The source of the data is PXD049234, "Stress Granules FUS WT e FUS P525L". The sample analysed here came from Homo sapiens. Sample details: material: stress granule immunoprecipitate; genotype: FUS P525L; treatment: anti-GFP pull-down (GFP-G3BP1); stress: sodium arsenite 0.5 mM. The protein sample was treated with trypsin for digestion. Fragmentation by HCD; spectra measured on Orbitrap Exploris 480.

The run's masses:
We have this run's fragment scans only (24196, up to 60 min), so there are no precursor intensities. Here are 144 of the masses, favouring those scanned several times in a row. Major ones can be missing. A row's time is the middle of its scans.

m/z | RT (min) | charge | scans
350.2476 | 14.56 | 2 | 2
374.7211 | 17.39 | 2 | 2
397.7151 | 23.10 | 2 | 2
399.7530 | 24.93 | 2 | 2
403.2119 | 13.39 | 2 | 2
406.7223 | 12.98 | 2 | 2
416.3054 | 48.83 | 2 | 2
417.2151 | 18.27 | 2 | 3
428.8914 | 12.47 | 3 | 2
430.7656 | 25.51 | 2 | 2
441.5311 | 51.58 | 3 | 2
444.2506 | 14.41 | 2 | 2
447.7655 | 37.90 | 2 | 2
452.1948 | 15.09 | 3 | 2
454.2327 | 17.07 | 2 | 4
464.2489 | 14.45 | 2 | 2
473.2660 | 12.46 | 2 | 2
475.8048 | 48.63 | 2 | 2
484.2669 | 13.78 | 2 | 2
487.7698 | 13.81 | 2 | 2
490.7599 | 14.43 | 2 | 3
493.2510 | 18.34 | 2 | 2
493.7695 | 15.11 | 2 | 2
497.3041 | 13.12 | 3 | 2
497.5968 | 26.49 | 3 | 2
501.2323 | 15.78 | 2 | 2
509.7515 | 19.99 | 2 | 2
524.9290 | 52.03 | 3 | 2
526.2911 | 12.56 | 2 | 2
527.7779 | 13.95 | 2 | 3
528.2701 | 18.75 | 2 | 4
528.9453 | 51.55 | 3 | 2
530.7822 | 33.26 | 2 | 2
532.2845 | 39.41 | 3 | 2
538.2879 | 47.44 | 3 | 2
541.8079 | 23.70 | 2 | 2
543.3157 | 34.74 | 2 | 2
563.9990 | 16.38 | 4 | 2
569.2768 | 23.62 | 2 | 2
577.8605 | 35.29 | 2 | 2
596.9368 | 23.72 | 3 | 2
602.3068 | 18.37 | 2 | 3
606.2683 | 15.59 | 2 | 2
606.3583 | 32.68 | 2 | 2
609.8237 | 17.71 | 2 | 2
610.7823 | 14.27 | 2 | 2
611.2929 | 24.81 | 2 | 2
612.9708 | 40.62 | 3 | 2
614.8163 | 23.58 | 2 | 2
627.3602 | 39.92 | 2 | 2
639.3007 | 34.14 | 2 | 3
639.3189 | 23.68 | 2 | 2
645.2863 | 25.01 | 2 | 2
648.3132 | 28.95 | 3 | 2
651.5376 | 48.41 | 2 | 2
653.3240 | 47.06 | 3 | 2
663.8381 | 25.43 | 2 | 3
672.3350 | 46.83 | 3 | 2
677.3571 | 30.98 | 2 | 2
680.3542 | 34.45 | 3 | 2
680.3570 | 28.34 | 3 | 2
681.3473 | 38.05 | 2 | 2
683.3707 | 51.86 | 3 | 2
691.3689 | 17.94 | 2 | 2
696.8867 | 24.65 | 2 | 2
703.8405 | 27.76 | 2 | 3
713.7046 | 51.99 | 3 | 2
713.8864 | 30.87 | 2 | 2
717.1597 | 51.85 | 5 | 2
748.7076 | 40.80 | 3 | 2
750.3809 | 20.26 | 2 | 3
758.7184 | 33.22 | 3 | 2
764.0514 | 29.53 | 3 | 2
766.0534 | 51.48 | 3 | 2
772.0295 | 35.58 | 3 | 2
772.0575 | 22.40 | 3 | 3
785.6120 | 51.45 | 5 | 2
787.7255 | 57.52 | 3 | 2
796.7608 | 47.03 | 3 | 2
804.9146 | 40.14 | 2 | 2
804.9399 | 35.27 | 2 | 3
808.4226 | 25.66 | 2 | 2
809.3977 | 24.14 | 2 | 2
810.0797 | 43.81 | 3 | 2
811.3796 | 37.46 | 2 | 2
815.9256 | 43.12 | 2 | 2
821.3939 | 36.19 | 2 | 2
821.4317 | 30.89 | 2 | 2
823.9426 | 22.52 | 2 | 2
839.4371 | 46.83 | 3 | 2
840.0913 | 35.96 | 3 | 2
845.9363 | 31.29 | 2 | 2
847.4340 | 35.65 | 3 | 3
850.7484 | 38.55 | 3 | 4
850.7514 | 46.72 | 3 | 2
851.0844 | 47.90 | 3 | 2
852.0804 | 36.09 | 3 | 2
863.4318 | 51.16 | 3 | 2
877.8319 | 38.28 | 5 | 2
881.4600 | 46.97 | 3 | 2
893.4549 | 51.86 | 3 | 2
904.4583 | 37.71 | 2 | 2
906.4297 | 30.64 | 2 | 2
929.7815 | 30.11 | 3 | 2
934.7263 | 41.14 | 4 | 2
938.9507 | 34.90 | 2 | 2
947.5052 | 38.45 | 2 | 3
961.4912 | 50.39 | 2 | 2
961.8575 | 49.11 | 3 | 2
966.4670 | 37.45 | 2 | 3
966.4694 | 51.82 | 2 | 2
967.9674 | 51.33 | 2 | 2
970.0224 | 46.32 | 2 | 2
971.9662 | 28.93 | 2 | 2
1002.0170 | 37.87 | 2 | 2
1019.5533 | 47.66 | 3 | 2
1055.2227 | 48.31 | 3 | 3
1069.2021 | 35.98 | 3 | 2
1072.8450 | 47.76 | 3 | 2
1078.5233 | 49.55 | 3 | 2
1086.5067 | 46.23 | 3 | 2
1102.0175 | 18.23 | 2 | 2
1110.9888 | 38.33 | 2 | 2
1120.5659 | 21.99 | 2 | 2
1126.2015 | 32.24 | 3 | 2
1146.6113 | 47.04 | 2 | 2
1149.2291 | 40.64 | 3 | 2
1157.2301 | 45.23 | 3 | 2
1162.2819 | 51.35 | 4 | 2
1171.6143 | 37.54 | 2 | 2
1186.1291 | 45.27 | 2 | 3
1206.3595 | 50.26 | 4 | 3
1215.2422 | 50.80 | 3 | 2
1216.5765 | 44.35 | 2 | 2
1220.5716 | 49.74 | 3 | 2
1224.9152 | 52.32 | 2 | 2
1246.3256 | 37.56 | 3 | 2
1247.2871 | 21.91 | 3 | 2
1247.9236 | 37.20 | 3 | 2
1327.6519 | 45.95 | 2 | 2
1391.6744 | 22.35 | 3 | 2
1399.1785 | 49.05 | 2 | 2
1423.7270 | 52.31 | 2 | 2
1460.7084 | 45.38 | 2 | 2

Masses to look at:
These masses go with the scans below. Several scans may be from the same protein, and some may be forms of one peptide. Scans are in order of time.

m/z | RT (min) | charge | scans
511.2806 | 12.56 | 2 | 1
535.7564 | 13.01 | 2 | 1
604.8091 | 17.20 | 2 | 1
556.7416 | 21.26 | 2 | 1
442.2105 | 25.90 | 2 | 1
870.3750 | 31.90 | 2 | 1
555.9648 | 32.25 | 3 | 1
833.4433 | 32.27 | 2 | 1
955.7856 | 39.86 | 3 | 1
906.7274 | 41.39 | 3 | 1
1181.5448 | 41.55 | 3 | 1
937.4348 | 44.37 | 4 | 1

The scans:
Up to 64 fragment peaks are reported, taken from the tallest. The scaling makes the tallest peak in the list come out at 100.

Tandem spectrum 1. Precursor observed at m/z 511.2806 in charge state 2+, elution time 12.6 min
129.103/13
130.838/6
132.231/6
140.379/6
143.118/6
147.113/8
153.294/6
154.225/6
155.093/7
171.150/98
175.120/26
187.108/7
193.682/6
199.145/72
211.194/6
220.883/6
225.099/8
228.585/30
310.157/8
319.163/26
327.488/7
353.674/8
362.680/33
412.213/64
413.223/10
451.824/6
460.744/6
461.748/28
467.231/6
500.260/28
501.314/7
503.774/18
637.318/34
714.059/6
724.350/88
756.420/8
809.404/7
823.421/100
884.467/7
Proposed peptide: VVVSHSTHR
Estimated confidence: 0.99
Source protein: Eukaryotic translation initiation factor 3 subunit M (EIF3M, Q7L2H7)
Assignments: y1 +R (175.120); y3 +TH (413.223); y4 +S (500.260); y5 +H (637.318); y5 2+ (319.163); y6 +S (724.350); y6 2+ (362.680); y7 +V (823.421); y7 2+ (412.213); y8 2+ +V (461.748); b2 +VV (199.145); y5-H2O 2+ (310.157); y6-H2O 2+ (353.674); a2 (171.150); internal VS (187.108); internal SH (225.099)

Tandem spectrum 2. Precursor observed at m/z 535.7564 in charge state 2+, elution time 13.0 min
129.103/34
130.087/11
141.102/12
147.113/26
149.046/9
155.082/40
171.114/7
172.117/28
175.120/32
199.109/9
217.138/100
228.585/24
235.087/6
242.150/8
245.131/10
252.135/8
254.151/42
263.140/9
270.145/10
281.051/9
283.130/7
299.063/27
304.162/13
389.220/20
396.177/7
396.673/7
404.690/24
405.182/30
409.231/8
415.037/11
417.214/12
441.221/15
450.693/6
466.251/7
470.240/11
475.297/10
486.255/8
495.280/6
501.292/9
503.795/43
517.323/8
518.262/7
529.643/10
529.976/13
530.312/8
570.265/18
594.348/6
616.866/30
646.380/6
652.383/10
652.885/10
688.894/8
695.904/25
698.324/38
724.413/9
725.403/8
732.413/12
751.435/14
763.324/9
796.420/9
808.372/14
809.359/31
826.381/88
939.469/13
Proposed peptide: MIQQEHER
Estimated confidence: 0.99
Source protein: CLK4-associating serine/arginine rich protein (CLASRP, Q8N2M8)
Assignments: y1 +R (175.120); y2 +E (304.162); y3 +H (441.221); y4 +E (570.265); y5 +Q (698.324); y6 +Q (826.381); y7 +I (939.469); y7 2+ (470.240); b2 +MI (245.131); y6-H2O (808.372); y6-NH3 (809.359); y6-H2O 2+ (404.690); y6-NH3 2+ (405.182); a2 (217.138)

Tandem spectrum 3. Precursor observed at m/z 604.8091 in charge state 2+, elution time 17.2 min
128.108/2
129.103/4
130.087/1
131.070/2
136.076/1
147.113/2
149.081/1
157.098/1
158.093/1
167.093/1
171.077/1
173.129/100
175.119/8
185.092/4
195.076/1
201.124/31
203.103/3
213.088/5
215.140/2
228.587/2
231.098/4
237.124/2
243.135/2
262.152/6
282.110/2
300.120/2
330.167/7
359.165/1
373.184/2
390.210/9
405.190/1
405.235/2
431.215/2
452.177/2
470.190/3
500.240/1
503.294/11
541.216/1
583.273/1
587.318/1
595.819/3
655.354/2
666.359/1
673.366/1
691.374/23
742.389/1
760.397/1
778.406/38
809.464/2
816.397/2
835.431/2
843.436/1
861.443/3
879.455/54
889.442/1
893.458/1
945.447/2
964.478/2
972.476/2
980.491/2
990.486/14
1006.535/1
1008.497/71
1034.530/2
Proposed peptide: SIETSSTLQSR
Estimated confidence: 0.99
Source protein: CDK5 regulatory subunit-associated protein 2 (CDK5RAP2, Q96SN8)
Assignments: y1 +R (175.119); y2 +S (262.152); y3 +Q (390.210); y4 +L (503.294); y6 +ST (691.374); y7 +S (778.406); y8 +T (879.455); y9 +E (1008.497); b2 +SI (201.124); b3 +E (330.167); b4 +T (431.215); y1-NH3 (158.093); y3-NH3 (373.184); y5-NH3 (587.318); y6-H2O (673.366); y7-H2O (760.397); y8-H2O (861.443); y9-H2O (990.486); b5-H2O (500.240); a2 (173.129); internal ET-CO (203.103); internal ET-H2O (213.088); internal TL (215.140); internal ET (231.098); internal IE (243.135)

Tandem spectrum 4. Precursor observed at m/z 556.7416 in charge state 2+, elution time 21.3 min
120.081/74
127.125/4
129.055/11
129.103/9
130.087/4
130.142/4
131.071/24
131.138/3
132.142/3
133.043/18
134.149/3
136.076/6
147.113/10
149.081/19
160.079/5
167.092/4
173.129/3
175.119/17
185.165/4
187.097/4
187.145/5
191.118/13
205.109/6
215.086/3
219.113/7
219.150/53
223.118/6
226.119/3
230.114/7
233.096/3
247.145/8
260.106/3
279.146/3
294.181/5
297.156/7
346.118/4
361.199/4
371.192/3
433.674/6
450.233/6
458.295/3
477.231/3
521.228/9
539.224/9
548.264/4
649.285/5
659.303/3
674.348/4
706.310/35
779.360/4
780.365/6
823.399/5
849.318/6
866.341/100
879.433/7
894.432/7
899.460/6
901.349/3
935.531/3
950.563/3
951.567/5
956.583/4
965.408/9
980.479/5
Proposed peptide: FVC[Carbamidomethyl]GQC[Carbamidomethyl]WR
Estimated confidence: 0.99
Source protein: Zinc finger CCCH domain-containing protein 7B (ZC3H7B, Q9UGR2)
Assignments: y1 +R (175.119); y2 +W (361.199); y3 +C[Carbamidomethyl] (521.228); y4 +Q (649.285); y5 +G (706.310); y6 +C[Carbamidomethyl] (866.341); y6 2+ (433.674); y7 +V (965.408); b2 +FV (247.145); y6-NH3 (849.318); a2 (219.150); internal VC[Carbamidomethyl] (260.106); internal C[Carbamidomethyl]GQ (346.118); immonium F (120.081); immonium C(cam) (133.043)

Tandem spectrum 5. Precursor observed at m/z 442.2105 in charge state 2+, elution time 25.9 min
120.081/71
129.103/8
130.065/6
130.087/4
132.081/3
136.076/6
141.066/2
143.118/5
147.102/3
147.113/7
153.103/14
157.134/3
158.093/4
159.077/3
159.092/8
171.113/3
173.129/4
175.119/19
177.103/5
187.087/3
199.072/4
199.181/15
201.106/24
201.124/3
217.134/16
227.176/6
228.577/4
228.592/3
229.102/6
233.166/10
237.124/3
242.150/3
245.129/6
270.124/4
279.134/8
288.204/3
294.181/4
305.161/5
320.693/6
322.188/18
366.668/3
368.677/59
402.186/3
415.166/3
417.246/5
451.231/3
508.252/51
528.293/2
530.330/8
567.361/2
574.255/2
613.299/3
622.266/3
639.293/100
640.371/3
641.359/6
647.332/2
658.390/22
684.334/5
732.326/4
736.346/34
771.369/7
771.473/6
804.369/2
Proposed peptide: FPMGEFR
Estimated confidence: 0.99
Source protein: Zinc finger CCCH domain-containing protein 7B (ZC3H7B, Q9UGR2)
Assignments: y1 +R (175.119); y2 +F (322.188); y3 +E (451.231); y4 +G (508.252); y5 +M (639.293); y6 +P (736.346); y6 2+ (368.677); b2 +FP (245.129); y1-NH3 (158.093); y2-NH3 (305.161); y5-NH3 (622.266); a2 (217.134); internal PM-CO (201.106); internal PM (229.102); internal PMGE (415.166); immonium F (120.081)

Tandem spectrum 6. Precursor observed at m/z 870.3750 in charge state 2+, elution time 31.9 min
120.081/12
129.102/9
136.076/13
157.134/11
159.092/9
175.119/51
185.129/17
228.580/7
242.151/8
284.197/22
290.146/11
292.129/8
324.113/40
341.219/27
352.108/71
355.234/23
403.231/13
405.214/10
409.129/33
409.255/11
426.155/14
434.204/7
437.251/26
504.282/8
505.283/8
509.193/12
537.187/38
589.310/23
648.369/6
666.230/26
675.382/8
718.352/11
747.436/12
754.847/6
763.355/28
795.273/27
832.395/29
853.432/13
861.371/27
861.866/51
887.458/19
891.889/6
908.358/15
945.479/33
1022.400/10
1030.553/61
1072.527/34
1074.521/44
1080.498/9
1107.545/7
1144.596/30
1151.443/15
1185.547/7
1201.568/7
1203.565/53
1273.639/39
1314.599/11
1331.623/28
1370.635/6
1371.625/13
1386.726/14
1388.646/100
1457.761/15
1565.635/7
Proposed peptide: C[Pyro-carbamidomethyl]AHGQEELNEWLDR
Estimated confidence: 0.75
Source protein: Zinc finger CCCH domain-containing protein 7B (ZC3H7B, Q9UGR2), if the peptide is right
Assignments: y1 +R (175.119); y2 +D (290.146); y3 +L (403.231); y4 +W (589.310); y5 +E (718.352); y6 +N (832.395); y7 +L (945.479); y8 +E (1074.521); y9 +E (1203.565); y10 +Q (1331.623); y11 +G (1388.646); y12 2+ +H (763.355); b3 +C[Pyro-carbamidomethyl]AH (352.108); b4 +G (409.129); b5 +Q (537.187); b6 +E (666.230); b7 +E (795.273); b8 +L (908.358); b9 +N (1022.400); b10 +E (1151.443); b13 +WLD (1565.635); y9-H2O (1185.547); y10-NH3 (1314.599); y11-H2O (1370.635); y11-NH3 (1371.625); y12-NH3 2+ (754.847); a3 (324.113); a5 (509.193); prec-H2O 2+ (861.371); prec-NH3 2+ (861.866); immonium W (159.092)

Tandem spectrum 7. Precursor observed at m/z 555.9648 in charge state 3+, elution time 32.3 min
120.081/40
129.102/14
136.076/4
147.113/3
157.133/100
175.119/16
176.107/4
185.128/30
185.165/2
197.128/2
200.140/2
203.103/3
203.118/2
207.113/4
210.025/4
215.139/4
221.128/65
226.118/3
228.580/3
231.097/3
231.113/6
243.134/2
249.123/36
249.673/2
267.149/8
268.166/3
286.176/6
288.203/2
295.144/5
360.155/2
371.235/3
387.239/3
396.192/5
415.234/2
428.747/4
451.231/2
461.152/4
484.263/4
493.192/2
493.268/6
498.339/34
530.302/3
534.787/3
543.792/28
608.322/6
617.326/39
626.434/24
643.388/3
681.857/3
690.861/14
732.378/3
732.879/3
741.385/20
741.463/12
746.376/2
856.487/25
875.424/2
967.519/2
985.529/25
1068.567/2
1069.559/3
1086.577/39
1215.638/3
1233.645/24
Proposed peptide: AITFFTEDDKPLLR
Estimated confidence: 0.99
Source protein: Probable ATP-dependent RNA helicase DDX52 (DDX52, Q9Y2R4)
Assignments: y1 +R (175.119); y2 +L (288.203); y4 +PL (498.339); y4 2+ (249.673); y5 +K (626.434); y6 +D (741.463); y6 2+ (371.235); y7 +D (856.487); y7 2+ (428.747); y8 +E (985.529); y8 2+ (493.268); y9 +T (1086.577); y9 2+ (543.792); y10 +F (1233.645); y10 2+ (617.326); y11 2+ +F (690.861); y12 2+ +T (741.385); b2 +AI (185.128); b3 +T (286.176); y8-H2O (967.519); y8-H2O 2+ (484.263); y9-H2O (1068.567); y9-NH3 (1069.559); y9-H2O 2+ (534.787); y10-H2O (1215.638); y10-H2O 2+ (608.322); y11-H2O 2+ (681.857); y12-H2O 2+ (732.378); b3-H2O (268.166); b4-H2O (415.234); a2 (157.133); internal IT-H2O (197.128); internal TE-CO (203.103); internal IT (215.139); internal TF-CO (221.128); internal TE (231.097); internal TF-H2O (231.113); internal TF (249.123); internal FF-CO (267.149); internal FF (295.144); internal TFF (396.192); internal TEDD (461.152); internal FTED (493.192); immonium F (120.081); y12-H2O 2+ iso1 (732.879)

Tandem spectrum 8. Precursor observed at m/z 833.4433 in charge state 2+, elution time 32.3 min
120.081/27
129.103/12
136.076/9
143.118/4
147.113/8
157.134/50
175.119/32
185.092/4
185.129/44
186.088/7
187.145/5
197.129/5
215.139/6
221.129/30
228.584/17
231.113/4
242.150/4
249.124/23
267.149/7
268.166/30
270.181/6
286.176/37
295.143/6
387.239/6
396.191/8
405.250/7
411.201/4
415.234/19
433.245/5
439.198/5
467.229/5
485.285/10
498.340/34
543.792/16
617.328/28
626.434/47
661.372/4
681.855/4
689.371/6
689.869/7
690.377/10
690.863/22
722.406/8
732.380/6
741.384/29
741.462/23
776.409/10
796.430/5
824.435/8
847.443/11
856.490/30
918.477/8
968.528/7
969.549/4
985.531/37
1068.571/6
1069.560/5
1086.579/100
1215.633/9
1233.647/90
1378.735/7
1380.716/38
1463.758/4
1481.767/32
The same neutral mass as scan 7, in a different charge state and at about the same time. Shared peaks include scan 7's y7, y8, y9, y9 2+, y10, y10 2+, y11 2+ and y12 2+.
Proposed peptide: AITFFTEDDKPLLR
Estimated confidence: 0.99
Source protein: Probable ATP-dependent RNA helicase DDX52 (DDX52, Q9Y2R4)
Assignments: y1 +R (175.119); y4 +PLL (498.340); y5 +K (626.434); y6 +D (741.462); y7 +D (856.490); y8 +E (985.531); y9 +T (1086.579); y9 2+ (543.792); y10 +F (1233.647); y10 2+ (617.328); y11 +F (1380.716); y11 2+ (690.863); y12 +T (1481.767); y12 2+ (741.384); b2 +AI (185.129); b3 +T (286.176); b4 +F (433.245); y9-H2O (1068.571); y9-NH3 (1069.560); y10-H2O (1215.633); y11-H2O 2+ (681.855); y12-H2O (1463.758); y12-H2O 2+ (732.380); b3-H2O (268.166); b4-H2O (415.234); a2 (157.134); a4 (405.250); prec-H2O 2+ (824.435); internal IT-CO (187.145); internal IT-H2O (197.129); internal IT (215.139); internal TF-CO (221.129); internal TF-H2O (231.113); internal TF (249.124); internal FF-CO (267.149); internal FF (295.143); internal TFF (396.191); immonium F (120.081)

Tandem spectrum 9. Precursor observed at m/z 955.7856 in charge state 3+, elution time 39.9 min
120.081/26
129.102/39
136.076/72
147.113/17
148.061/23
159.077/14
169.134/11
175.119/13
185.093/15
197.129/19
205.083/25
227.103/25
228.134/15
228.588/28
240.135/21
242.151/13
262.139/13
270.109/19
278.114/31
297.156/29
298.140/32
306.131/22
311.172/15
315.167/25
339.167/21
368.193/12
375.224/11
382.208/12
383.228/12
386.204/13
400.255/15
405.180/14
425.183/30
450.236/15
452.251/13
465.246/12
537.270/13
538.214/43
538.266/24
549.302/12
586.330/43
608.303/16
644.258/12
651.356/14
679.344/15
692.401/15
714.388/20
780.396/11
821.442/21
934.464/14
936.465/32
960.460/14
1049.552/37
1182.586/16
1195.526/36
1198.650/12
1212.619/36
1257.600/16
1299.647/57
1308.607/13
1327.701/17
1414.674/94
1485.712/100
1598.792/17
Proposed peptide: YNFLLQEDGDLAGATPEAPAAAATATTGE
Estimated confidence: 0.90
Source protein: Zinc finger CCCH domain-containing protein 7B (ZC3H7B, Q9UGR2)
Assignments: y1 +E (148.061); y2 +G (205.083); y3 +T (306.131); y11 (960.460); y14 +PEA (1257.600); b2 +YN (278.114); b3 +F (425.183); b4 +L (538.266); b5 +L (651.356); b10 (1195.526); b11 +L (1308.607); internal APA (240.135); internal LAG (242.151); internal PEA (298.140); internal APAA (311.172); internal AAAT (315.167); internal PAAAA (382.208); internal PEAPAA (537.270); immonium F (120.081); immonium Y (136.076)

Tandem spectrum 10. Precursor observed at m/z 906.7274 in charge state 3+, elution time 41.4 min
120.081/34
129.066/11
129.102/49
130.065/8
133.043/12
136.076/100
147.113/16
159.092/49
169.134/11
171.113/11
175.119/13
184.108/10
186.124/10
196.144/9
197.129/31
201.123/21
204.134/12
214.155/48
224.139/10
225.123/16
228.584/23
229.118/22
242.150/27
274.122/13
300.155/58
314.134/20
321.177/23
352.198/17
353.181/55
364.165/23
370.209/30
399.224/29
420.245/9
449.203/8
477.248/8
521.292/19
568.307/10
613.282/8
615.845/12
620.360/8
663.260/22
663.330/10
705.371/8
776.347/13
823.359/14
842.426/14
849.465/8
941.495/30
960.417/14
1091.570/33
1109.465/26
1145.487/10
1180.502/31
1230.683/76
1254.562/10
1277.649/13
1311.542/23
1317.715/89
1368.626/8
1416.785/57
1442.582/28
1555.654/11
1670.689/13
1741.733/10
Proposed peptide: QIQMPTDYADIMMGYHC[Carbamidomethyl]WLC[Carbamidomethyl]GK
Estimated confidence: 0.99
Source protein: Zinc finger CCCH domain-containing protein 7B (ZC3H7B, Q9UGR2)
Assignments: y1 +K (147.113); y2 +G (204.134); y3 +C[Carbamidomethyl] (364.165); y4 +L (477.248); y5 +W (663.330); y6 +C[Carbamidomethyl] (823.359); y7 +H (960.417); y9 +GY (1180.502); y10 +M (1311.542); y11 +M (1442.582); y12 +I (1555.654); y13 +D (1670.689); y14 +A (1741.733); y18 2+ (1109.465); b2 +QI (242.150); b3 +Q (370.209); y1-H2O (129.102); y2-H2O (186.124); b2-H2O (224.139); b2-NH3 (225.123); b3-H2O (352.198); b3-NH3 (353.181); b10-H2O (1145.487); a2 (214.155); internal DI-CO (201.123); internal DI (229.118); internal LC[Carbamidomethyl] (274.122); internal ADI (300.155); internal PTD (314.134); internal PTDYAD (663.260); immonium C(cam) (133.043); immonium Y (136.076); immonium W (159.092)

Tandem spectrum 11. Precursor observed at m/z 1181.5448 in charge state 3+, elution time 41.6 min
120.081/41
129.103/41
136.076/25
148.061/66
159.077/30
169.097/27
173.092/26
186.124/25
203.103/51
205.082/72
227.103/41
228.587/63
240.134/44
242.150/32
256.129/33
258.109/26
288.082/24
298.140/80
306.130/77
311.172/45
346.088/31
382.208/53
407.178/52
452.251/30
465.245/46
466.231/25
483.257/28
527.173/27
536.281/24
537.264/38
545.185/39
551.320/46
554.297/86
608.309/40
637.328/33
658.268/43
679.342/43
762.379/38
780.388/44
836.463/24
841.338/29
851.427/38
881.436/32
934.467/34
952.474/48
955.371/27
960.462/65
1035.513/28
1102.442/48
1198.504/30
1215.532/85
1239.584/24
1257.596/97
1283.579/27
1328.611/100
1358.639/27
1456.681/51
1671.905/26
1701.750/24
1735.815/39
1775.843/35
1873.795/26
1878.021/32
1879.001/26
Relative to scan 9, the neutral mass is about 677.28 Da heavier. The peaks in common include that scan's y1, y2, y3, y11 and y14. Moved by the same mass: scan 9's b2 to 955.371 (b8 here), b3 to 1102.442 (b9 here), b4 to 1215.532 (b10 here), b5 to 1328.611 (b11 here).
Proposed peptide: DDDFGKYNFLLQEDGDLAGATPEAPAAAATATTGE
Estimated confidence: 0.90
Source protein: Zinc finger CCCH domain-containing protein 7B (ZC3H7B, Q9UGR2)
Assignments: y1 +E (148.061); y2 +G (205.082); y3 +T (306.130); y4 +T (407.178); y11 (960.462); y14 +PEA (1257.596); y15 +T (1358.639); b3 +DDD (346.088); b7 (841.338); b8 +N (955.371); b9 +F (1102.442); b10 +L (1215.532); b11 +L (1328.611); b12 +Q (1456.681); y14-H2O (1239.584); b10-NH3 (1198.504); internal APA (240.134); internal LAG (242.150); internal DGD (288.082); internal PEA (298.140); internal APAA (311.172); internal PAAAA (382.208); internal PEAPA (466.231); internal PAAAAT (483.257); internal PEAPAA (537.264); immonium F (120.081); immonium Y (136.076)

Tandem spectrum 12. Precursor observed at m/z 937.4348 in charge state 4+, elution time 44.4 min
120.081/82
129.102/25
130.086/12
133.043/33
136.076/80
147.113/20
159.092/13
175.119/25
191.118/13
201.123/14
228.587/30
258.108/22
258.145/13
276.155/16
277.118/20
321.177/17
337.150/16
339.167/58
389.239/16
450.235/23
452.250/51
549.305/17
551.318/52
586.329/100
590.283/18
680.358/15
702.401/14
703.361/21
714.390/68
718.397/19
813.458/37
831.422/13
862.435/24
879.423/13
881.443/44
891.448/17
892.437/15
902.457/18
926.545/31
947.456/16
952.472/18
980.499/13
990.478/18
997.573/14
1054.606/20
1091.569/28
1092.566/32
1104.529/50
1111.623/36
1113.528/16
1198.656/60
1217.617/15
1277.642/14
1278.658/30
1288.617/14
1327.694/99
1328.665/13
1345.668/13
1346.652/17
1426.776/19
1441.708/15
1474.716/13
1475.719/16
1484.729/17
Proposed peptide: AFEELLQASDVDYC[Carbamidomethyl]VAEGFQEQLNQC[Carbamidomethyl]AELLEK
Estimated confidence: 0.90
Source protein: CDK5 regulatory subunit-associated protein 2 (CDK5RAP2, Q96SN8)
Assignments: y1 +K (147.113); y2 +E (276.155); y3 +L (389.239); y6 +AEL (702.401); y7 +C[Carbamidomethyl] (862.435); y8 +Q (990.478); y10 +LN (1217.617); y11 +Q (1345.668); y12 +E (1474.716); b5 (590.283); b6 +L (703.361); b7 +Q (831.422); b8 +A (902.457); b10 +SD (1104.529); y1-H2O (129.102); y1-NH3 (130.086); y2-H2O (258.145); y11-NH3 (1328.665); a2 (191.118); internal AEG (258.108); immonium F (120.081); immonium C(cam) (133.043); immonium Y (136.076); y12 iso1 (1475.719)

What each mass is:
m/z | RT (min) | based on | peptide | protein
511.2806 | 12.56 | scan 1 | VVVSHSTHR | EIF3M
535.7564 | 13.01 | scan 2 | MIQQEHER | CLASRP
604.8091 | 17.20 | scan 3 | SIETSSTLQSR | CDK5RAP2
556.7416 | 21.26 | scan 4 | FVC[Carbamidomethyl]GQC[Carbamidomethyl]WR | ZC3H7B
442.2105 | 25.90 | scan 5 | FPMGEFR | ZC3H7B
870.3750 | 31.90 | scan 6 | C[Pyro-carbamidomethyl]AHGQEELNEWLDR (uncertain) | ZC3H7B, if the peptide is right
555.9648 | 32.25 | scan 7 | AITFFTEDDKPLLR | DDX52
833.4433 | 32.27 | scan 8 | AITFFTEDDKPLLR | DDX52
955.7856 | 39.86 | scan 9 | YNFLLQEDGDLAGATPEAPAAAATATTGE | ZC3H7B
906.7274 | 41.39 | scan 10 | QIQMPTDYADIMMGYHC[Carbamidomethyl]WLC[Carbamidomethyl]GK | ZC3H7B
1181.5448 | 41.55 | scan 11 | DDDFGKYNFLLQEDGDLAGATPEAPAAAATATTGE | ZC3H7B
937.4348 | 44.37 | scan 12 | AFEELLQASDVDYC[Carbamidomethyl]VAEGFQEQLNQC[Carbamidomethyl]AELLEK | CDK5RAP2

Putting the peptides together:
- Scans 3 and 12: 2 peptides of CDK5 regulatory subunit-associated protein 2 (CDK5RAP2, Q96SN8). These scans cover residues 1280-1311 and 1608-1618 of its 1893 residues.
- Scans 4, 5, 9, 10 and 11: 5 peptides of Zinc finger CCCH domain-containing protein 7B (ZC3H7B, Q9UGR2). These scans cover residues 695-702, 828-849, 884-890 and 943-977 of its 977 residues. Scan 6 may belong here too.